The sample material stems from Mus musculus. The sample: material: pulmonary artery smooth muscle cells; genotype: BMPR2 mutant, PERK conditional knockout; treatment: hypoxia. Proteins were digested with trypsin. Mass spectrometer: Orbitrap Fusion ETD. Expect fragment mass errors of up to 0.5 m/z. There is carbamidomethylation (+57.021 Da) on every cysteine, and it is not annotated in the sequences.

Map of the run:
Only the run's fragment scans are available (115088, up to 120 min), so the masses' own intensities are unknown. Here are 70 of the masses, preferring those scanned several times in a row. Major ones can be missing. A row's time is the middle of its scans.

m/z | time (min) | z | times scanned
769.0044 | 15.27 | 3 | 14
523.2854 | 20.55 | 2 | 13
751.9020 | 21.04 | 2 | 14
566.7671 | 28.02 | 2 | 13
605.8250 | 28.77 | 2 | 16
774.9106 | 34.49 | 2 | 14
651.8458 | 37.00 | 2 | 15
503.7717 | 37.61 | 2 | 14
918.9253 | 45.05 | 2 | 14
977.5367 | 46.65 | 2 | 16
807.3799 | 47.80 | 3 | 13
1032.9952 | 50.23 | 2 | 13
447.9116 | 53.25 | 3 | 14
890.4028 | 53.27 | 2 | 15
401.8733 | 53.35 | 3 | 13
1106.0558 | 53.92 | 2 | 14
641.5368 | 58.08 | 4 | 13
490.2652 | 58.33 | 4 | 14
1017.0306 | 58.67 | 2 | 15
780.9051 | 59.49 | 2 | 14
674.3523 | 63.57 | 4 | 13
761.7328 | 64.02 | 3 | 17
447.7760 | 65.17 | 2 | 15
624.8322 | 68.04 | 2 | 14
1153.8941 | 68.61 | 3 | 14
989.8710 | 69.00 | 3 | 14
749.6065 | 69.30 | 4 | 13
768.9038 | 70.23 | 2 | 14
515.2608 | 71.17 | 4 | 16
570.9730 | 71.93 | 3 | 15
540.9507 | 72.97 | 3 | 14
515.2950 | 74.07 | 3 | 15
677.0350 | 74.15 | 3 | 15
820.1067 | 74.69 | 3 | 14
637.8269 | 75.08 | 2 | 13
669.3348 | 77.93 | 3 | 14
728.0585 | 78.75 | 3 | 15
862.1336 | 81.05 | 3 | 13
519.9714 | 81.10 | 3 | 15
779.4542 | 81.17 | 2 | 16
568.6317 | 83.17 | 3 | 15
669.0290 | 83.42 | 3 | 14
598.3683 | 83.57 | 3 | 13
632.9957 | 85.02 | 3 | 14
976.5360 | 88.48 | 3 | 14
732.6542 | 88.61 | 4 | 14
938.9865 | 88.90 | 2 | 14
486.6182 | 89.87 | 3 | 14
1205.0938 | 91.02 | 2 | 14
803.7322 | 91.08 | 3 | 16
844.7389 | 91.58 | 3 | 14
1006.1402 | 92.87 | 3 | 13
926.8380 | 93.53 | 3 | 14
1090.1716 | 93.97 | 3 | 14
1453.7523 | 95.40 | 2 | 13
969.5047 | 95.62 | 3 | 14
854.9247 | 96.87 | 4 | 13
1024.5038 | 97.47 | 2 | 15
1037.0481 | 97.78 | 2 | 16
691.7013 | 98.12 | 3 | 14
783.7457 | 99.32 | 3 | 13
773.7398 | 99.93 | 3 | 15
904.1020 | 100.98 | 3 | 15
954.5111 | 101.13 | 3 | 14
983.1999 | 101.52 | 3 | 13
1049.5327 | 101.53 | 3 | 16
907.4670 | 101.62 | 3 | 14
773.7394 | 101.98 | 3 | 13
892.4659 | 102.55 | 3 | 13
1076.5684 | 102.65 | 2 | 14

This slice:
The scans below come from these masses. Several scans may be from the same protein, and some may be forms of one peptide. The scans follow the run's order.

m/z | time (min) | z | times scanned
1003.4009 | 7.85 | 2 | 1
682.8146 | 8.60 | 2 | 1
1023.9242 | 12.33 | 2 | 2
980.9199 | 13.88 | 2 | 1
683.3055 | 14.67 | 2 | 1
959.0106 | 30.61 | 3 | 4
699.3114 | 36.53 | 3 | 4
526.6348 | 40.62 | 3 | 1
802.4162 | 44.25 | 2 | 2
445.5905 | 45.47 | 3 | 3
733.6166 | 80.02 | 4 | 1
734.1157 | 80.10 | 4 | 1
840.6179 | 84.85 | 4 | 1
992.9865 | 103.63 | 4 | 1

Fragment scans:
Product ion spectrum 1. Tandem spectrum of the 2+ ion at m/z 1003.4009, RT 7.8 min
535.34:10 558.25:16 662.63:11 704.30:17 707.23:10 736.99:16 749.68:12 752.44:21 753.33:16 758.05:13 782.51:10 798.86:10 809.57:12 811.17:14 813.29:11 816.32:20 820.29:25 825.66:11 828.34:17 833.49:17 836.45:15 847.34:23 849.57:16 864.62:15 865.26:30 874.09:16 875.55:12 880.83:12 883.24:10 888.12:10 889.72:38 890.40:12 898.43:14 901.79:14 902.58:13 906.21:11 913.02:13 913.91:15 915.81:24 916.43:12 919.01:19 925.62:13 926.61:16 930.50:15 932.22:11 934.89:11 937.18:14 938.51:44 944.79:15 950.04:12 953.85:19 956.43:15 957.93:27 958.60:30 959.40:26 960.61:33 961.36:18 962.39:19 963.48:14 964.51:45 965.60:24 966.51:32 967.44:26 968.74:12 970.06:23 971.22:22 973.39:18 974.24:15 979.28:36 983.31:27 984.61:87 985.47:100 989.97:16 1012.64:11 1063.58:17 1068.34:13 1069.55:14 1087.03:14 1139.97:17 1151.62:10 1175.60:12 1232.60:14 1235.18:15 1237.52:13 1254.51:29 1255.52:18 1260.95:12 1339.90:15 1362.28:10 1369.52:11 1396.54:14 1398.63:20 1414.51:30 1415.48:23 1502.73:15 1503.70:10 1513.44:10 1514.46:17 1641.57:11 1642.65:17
Assignment: YNSQVCGGSDRGSCNCGK (0.90)
Assignments: {"752.44": "b6", "782.51": "y7", "865.26": "y16++", "938.51": "y8", "1068.34": "b10", "1254.51": "y12", "1255.52": "y12 iso1", "1414.51": "y13", "1415.48": "y13 iso1", "1513.44": "y14", "1641.57": "y15", "1642.65": "b15"}

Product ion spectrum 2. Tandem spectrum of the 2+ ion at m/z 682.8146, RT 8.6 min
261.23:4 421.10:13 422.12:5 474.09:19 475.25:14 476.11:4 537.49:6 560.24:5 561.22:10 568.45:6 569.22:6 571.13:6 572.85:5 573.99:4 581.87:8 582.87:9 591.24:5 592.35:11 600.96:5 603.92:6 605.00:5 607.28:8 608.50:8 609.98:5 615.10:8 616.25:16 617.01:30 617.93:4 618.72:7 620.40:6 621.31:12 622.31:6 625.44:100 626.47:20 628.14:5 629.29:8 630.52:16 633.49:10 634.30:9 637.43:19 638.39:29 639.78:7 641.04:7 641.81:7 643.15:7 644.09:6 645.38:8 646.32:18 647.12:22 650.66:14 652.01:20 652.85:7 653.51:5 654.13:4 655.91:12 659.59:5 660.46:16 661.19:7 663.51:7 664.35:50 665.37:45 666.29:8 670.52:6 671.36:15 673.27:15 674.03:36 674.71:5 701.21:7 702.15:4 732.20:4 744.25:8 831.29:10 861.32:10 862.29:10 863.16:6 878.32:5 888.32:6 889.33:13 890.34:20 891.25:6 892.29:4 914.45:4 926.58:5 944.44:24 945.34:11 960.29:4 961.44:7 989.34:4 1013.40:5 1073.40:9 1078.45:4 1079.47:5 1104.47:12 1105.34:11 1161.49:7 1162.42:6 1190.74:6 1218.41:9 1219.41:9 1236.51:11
Assignment: DQSREQSLCGGK (0.99)
Assignments: {"261.23": "y3", "421.10": "y4", "422.12": "y4 iso1", "561.22": "y10++", "616.25": "b5", "621.31": "y6", "622.31": "y6 iso1", "625.44": "y11++", "674.03": "prec-H2O++", "744.25": "b6", "831.29": "b7", "878.32": "y8", "944.44": "b8", "945.34": "b8 iso1", "1104.47": "b9", "1105.34": "b9 iso1", "1161.49": "b10", "1162.42": "b10 iso1", "1218.41": "b11"}

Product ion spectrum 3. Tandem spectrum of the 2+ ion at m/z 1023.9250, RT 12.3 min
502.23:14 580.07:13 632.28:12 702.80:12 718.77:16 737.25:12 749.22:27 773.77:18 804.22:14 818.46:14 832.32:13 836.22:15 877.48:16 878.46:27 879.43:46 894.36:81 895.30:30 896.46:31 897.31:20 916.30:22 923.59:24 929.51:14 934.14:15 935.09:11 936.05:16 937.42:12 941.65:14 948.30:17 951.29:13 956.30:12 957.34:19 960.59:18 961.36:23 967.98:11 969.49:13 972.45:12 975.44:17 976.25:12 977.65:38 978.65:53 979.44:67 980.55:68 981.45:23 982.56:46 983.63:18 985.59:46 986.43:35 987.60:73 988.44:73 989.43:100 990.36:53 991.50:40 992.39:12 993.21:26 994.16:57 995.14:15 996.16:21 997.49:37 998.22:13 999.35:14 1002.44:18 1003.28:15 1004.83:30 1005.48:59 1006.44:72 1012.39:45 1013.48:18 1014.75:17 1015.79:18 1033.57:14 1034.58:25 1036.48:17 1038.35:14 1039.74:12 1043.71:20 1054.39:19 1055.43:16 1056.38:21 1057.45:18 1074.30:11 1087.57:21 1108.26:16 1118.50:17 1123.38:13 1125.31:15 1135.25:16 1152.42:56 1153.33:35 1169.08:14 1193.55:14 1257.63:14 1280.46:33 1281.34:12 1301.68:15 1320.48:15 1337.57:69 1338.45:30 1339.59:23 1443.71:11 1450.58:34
Assignment: CESGYIGKNCECQTQGR (0.99)
Assignments: {"749.22": "y6 or b7-H2O", "878.46": "y7", "879.43": "y15++", "1014.75": "prec-H2O++", "1038.35": "y8", "1152.42": "y9", "1153.33": "y9 iso1", "1280.46": "y10", "1281.34": "y10 iso1", "1337.57": "y11", "1338.45": "y11 iso1", "1450.58": "y12"}

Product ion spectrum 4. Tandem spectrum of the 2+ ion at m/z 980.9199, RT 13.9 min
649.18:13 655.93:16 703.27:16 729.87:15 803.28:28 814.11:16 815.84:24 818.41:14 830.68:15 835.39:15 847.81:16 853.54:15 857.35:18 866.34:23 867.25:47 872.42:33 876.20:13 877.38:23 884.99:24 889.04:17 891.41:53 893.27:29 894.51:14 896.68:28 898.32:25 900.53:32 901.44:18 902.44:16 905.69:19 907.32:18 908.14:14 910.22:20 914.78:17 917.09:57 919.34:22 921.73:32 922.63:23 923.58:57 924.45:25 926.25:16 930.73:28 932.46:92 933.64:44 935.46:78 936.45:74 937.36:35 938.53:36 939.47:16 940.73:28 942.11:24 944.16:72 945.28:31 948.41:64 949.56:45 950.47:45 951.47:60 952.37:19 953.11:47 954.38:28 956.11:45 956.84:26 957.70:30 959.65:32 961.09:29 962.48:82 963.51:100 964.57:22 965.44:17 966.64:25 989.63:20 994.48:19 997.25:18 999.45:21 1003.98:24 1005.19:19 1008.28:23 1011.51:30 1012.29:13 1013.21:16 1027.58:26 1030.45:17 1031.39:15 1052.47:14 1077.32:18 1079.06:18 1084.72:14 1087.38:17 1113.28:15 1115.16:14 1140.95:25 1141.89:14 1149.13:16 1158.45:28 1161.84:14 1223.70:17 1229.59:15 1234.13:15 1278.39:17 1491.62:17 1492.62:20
Assignment: RSENKNEGQDAMMYCK (0.90)
Assignments: {"803.28": "y6", "1158.45": "b10", "1229.59": "b11", "1491.62": "b13", "1492.62": "b13 iso1"}

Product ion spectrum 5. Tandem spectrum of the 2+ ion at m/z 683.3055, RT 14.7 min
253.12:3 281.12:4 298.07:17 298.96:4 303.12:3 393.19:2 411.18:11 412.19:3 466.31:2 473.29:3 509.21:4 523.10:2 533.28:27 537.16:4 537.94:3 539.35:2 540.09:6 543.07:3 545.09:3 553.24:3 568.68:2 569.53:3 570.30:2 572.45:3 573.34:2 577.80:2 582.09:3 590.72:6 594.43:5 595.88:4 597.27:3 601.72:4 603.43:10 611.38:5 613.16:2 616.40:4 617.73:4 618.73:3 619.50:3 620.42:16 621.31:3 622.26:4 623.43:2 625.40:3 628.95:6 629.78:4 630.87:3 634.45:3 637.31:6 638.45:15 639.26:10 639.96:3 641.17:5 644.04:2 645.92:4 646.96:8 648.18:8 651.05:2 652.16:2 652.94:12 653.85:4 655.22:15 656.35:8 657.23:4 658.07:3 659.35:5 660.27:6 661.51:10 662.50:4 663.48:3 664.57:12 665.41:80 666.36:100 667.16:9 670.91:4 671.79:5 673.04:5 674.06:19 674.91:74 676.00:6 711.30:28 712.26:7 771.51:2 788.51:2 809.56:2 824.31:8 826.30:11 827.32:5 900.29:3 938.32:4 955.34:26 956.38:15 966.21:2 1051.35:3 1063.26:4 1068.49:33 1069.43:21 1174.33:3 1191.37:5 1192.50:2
Assignment: CHLEDNMYKR (0.99)
Assignments: {"298.07": "b2", "303.12": "y2", "393.19": "b3-H2O", "411.18": "b3", "412.19": "b3 iso1", "466.31": "y3", "597.27": "y4", "603.43": "y9++", "637.31": "b5-H2O", "655.22": "b5", "656.35": "b5 iso1", "674.06": "prec-H2O++", "711.30": "y5", "712.26": "y5 iso1", "826.30": "y6", "827.32": "y6 iso1", "900.29": "b7", "955.34": "y7", "956.38": "y7 iso1", "1068.49": "y8", "1069.43": "y8 iso1", "1191.37": "b9", "1192.50": "b9 iso1"}

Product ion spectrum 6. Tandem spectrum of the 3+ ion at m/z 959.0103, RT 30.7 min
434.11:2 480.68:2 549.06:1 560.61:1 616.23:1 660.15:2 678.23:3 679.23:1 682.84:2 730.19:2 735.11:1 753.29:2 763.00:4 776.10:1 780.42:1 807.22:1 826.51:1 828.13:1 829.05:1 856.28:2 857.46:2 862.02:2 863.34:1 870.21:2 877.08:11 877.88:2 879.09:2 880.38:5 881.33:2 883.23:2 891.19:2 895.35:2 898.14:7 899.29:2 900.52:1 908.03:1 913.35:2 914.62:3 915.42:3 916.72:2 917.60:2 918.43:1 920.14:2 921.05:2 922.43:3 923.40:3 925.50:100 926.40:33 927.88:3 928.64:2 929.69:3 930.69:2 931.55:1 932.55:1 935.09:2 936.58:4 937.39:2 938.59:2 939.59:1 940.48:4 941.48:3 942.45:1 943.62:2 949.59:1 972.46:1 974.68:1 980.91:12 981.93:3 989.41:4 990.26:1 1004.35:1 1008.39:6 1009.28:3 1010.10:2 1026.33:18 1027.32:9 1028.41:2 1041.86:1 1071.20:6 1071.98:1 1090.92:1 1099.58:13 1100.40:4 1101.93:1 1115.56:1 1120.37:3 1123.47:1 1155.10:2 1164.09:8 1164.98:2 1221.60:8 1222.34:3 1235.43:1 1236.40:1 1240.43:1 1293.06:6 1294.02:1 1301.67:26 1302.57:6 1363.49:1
Assignment: CICDEGYQPPMCEDCPSCGSHCR (0.99)
Assignments: {"678.23": "b5", "679.23": "b5 iso1", "682.84": "y11++", "763.00": "y12++", "877.08": "y14++", "898.14": "b7", "899.29": "b7 iso1", "925.50": "y15++", "989.41": "y16++", "1008.39": "b8-H2O", "1026.33": "b8", "1027.32": "b8 iso1", "1099.58": "y18++", "1120.37": "y9", "1164.09": "y19++", "1221.60": "y20++", "1301.67": "y21++"}

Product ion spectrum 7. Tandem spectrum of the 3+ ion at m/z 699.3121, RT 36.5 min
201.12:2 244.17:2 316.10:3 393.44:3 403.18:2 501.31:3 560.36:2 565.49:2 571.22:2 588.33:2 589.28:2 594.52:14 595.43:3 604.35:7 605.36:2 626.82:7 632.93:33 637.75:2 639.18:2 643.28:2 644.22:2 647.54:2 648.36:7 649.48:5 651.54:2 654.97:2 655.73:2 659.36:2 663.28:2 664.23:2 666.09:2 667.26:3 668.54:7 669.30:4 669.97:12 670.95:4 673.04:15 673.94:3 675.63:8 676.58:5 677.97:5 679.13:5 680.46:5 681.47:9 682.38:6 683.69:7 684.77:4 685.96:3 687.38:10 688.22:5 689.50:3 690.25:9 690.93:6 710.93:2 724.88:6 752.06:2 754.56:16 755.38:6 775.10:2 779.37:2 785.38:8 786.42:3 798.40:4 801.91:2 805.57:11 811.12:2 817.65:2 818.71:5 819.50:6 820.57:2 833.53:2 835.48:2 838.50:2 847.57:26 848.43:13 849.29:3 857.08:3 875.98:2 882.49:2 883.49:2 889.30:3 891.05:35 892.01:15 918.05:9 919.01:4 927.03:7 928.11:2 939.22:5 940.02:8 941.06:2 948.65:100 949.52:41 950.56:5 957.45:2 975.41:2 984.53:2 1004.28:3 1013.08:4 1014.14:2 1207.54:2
Assignment: AEDSGEYHCVYHFVSAPK (0.99)
Assignments: {"244.17": "y2", "316.10": "b3", "403.18": "b4", "501.31": "y5", "594.52": "y15+++", "604.35": "y10++", "632.93": "y16+++", "648.36": "y6", "669.97": "y17-H2O+++ or y17-NH3+++", "673.04": "y11++", "675.63": "y17+++", "724.88": "b12++", "754.56": "y12++", "785.38": "y7", "786.42": "y7 iso1", "798.40": "b13++", "847.57": "y14++", "889.30": "b8", "891.05": "y15++", "918.05": "b16-H2O++", "927.03": "b16++", "948.65": "y16++ or y8", "975.41": "b17++", "1013.08": "y17++", "1207.54": "y10"}

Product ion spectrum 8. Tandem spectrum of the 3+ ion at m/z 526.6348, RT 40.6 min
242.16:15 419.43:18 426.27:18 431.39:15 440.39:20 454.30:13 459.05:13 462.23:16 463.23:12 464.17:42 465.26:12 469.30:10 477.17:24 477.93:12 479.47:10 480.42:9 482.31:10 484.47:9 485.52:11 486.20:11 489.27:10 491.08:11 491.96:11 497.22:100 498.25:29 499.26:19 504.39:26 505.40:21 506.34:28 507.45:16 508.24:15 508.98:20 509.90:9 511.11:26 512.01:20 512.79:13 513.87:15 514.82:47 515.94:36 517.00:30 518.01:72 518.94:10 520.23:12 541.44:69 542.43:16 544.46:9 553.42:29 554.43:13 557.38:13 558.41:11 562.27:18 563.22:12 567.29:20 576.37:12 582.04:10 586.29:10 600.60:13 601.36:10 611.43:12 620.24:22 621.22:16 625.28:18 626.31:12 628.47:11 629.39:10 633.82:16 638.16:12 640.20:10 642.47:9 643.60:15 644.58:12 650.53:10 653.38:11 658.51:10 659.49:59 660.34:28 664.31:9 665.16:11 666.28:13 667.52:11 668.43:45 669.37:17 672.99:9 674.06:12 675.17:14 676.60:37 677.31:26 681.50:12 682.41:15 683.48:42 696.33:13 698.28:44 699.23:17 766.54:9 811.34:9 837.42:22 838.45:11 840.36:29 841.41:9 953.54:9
Assignment: VLWRGEVLQPQPR (0.95)
Assignments: {"419.43": "y7++", "497.22": "y4", "498.25": "y4 iso1", "541.44": "b9++", "625.28": "y5", "683.48": "y11++", "837.42": "y7", "838.45": "y7 iso1", "840.36": "b7", "841.41": "b7 iso1", "953.54": "b8"}

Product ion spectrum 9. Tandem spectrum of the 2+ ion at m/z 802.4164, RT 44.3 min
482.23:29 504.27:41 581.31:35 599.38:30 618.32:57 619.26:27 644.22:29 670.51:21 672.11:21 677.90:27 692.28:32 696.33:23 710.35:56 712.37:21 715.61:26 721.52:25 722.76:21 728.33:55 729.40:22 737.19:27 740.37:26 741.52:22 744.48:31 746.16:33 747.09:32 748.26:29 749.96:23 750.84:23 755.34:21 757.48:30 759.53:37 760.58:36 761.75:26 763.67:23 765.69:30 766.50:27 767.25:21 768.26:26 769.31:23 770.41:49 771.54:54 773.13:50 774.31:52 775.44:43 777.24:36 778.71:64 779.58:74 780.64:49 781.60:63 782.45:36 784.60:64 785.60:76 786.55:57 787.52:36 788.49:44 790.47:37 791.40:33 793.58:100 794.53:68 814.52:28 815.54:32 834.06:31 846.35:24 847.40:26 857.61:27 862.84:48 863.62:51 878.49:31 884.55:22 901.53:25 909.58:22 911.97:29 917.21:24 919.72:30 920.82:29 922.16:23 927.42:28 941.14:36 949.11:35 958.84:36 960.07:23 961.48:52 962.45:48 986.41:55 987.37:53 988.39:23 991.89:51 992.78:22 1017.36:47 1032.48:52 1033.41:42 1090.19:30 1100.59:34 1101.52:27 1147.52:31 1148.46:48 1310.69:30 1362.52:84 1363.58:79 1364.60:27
Assignment: LKSQWNNDNPLFK (0.90)
Assignments: {"504.27": "y4", "618.32": "y5", "619.26": "y5 iso1", "740.37": "b6-NH3", "757.48": "b6", "793.58": "prec-H2O++", "847.40": "y7", "961.48": "y8", "986.41": "b8", "1100.59": "b9", "1101.52": "b9 iso1", "1147.52": "y9", "1310.69": "b11", "1362.52": "y11", "1363.58": "y11 iso1"}

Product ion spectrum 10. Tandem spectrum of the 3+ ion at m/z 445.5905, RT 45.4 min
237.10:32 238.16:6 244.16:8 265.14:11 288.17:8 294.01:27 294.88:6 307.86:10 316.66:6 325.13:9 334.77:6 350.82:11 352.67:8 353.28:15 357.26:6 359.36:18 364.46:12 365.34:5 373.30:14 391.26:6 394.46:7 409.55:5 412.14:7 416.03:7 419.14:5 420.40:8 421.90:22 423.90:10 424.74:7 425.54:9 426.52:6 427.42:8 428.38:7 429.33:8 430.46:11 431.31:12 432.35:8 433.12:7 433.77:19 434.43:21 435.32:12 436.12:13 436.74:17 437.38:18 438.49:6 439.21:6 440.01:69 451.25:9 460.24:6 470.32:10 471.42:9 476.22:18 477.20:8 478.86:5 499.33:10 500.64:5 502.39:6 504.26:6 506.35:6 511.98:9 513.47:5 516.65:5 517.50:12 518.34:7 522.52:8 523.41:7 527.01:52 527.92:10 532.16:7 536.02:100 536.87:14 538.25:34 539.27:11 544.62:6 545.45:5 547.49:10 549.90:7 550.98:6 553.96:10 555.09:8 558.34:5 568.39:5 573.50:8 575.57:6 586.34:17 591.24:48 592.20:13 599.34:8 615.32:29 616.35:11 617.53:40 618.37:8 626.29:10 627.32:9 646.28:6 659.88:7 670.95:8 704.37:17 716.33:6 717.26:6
Assignment: TYEKLTEIIPK (0.65); or something unlisted (0.35)
Assignments: {"237.10": "a2", "244.16": "y2", "265.14": "b2", "350.82": "y6++", "357.26": "y3", "440.01": "prec-H2O+++", "470.32": "y4", "536.02": "y9++", "599.34": "y5", "617.53": "y10++"}

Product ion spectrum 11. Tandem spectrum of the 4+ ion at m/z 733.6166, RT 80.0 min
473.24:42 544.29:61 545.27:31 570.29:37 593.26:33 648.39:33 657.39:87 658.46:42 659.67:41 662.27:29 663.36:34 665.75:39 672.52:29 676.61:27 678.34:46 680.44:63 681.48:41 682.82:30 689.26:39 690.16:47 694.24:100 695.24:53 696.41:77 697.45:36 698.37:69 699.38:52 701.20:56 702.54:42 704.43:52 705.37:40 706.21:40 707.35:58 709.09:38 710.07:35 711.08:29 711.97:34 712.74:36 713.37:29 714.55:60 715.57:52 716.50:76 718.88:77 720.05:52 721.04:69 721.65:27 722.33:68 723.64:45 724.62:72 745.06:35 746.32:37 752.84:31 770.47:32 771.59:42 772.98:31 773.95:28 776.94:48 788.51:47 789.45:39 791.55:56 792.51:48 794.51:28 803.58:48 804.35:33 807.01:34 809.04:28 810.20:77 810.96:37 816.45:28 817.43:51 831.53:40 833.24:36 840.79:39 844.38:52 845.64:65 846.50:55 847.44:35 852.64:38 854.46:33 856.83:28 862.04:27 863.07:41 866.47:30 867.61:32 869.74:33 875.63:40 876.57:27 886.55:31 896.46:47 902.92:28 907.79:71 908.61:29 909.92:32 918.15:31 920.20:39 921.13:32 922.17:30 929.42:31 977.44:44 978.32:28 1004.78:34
Assignment: LLTLEQPQGDSMMTCEQAQLLANLAR (0.90)
Assignments: {"473.24": "y4", "544.29": "y5", "570.29": "b5", "657.39": "y6", "658.46": "y6 iso1", "698.37": "b6", "770.47": "y7", "875.63": "y15++"}

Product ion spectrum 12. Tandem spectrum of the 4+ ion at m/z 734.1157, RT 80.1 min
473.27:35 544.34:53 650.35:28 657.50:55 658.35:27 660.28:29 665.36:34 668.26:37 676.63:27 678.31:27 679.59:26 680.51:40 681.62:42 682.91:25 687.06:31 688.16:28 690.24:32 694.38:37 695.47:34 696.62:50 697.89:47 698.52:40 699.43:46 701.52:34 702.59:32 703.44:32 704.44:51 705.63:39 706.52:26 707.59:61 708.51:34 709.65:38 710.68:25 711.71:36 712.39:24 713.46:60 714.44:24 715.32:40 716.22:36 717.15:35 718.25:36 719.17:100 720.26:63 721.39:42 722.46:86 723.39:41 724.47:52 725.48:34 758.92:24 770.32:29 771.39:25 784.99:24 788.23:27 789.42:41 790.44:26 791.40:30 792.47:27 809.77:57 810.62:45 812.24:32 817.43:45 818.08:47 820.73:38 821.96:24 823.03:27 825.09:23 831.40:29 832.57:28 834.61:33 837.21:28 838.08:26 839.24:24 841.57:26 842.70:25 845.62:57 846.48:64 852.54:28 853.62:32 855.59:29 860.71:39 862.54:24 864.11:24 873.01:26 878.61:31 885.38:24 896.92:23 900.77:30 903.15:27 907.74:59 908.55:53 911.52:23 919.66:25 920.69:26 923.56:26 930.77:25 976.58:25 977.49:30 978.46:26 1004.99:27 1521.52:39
Assignment: LLTLEQPQGDSMMTCEQAQLLANLAR isolated at M+2 (0.80); or something unlisted (0.20)
Assignments: {"473.27": "y4", "544.34": "y5", "657.50": "y6", "658.35": "y6 iso1", "698.52": "b6", "770.32": "y7", "809.77": "y14++", "853.62": "b15++", "923.56": "b8", "976.58": "y17++", "1004.99": "y18++"}

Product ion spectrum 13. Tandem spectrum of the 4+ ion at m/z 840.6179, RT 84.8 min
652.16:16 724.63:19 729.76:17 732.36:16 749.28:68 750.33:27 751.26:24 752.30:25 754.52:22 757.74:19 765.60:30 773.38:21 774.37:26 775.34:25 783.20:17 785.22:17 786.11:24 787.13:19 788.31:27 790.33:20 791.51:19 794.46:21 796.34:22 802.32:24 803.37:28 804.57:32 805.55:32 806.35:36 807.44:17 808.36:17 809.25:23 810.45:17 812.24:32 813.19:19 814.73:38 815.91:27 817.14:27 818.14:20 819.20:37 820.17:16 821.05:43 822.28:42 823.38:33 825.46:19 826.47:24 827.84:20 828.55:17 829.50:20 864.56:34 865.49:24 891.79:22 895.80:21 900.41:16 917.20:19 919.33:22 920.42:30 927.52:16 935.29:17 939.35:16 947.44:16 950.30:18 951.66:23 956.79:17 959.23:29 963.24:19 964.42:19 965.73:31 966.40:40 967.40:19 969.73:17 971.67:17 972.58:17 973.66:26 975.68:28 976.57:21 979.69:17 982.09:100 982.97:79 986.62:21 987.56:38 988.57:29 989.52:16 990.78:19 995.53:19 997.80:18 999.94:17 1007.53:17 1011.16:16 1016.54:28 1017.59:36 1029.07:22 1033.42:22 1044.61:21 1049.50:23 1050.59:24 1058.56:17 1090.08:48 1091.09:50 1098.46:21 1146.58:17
Assignment: unidentified

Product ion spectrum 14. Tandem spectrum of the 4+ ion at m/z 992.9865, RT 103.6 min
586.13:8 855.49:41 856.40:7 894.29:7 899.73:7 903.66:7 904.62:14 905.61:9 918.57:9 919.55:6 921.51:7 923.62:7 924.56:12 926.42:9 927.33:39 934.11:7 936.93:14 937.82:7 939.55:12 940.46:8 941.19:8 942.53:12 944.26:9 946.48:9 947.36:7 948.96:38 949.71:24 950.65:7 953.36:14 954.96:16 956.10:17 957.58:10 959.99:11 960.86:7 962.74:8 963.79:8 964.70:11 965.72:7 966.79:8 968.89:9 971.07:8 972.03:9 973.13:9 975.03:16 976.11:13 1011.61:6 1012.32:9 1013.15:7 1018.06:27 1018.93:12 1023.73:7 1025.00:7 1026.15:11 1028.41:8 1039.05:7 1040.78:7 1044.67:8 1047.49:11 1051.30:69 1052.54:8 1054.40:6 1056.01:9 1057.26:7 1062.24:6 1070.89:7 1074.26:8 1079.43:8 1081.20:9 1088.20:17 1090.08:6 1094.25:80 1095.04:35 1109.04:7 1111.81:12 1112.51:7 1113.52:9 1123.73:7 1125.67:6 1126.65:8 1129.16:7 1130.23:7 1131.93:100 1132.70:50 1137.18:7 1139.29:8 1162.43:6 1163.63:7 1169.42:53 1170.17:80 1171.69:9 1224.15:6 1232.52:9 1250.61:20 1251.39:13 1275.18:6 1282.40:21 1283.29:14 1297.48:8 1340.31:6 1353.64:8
Assignment: GYGWLLEVEDEDPEDNKPLLEELDIDLKDIYYK (0.99)
Assignments: {"855.49": "y21+++", "918.57": "b8", "919.55": "b8 iso1", "924.56": "y7-H2O", "942.53": "y7", "975.03": "y24+++", "1018.06": "y25+++", "1047.49": "b9", "1051.30": "y26+++", "1094.25": "y27+++", "1111.81": "y18++", "1131.93": "y28+++", "1162.43": "b10", "1169.42": "y19++ or y29+++", "1282.40": "y21++"}

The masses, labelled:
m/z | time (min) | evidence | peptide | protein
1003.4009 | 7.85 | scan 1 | YNSQVCGGSDRGSCNCGK | Itgb2
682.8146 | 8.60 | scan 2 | DQSREQSLCGGK | Itgb2
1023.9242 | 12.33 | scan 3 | CESGYIGKNCECQTQGR | Itgb2
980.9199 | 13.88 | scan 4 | RSENKNEGQDAMMYCK | Nptn
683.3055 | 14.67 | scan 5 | CHLEDNMYKR | Itgb2
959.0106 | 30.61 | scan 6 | CICDEGYQPPMCEDCPSCGSHCR | Itgb2
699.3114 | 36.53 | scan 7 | AEDSGEYHCVYHFVSAPK | Nptn
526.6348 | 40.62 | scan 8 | VLWRGEVLQPQPR | Comtd1
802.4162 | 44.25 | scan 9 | LKSQWNNDNPLFK | Itgb2
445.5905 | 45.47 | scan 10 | TYEKLTEIIPK (uncertain) | Itgb2, if the peptide is right
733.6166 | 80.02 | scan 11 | LLTLEQPQGDSMMTCEQAQLLANLAR | Comtd1
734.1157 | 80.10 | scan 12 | LLTLEQPQGDSMMTCEQAQLLANLAR isolated at M+2 (uncertain) | Comtd1, if the peptide is right
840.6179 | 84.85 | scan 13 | unassigned | -
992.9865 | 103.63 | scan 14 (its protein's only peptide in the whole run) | GYGWLLEVEDEDPEDNKPLLEELDIDLKDIYYK | Yipf4 (rests on one peptide)

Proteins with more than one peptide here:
- Scans 1, 2, 3, 5, 6 and 9: 6 peptides of Integrin beta-2 (Itgb2, P11835). These scans cover residues 287-296, 452-463, 473-489, 545-562, 602-624 and 745-757 of its 771 residues. Scan 10 may belong here too.
- Scans 4 and 7: 2 peptides of Neuroplastin (Nptn, P97300). These scans cover residues 209-226 and 244-259 of its 397 residues.
- Scans 8 and 11: 2 peptides of Catechol O-methyltransferase domain-containing protein 1 (Comtd1, Q8BIG7). These scans cover residues 74-99 and 213-225 of its 262 residues. Scan 12 may belong here too.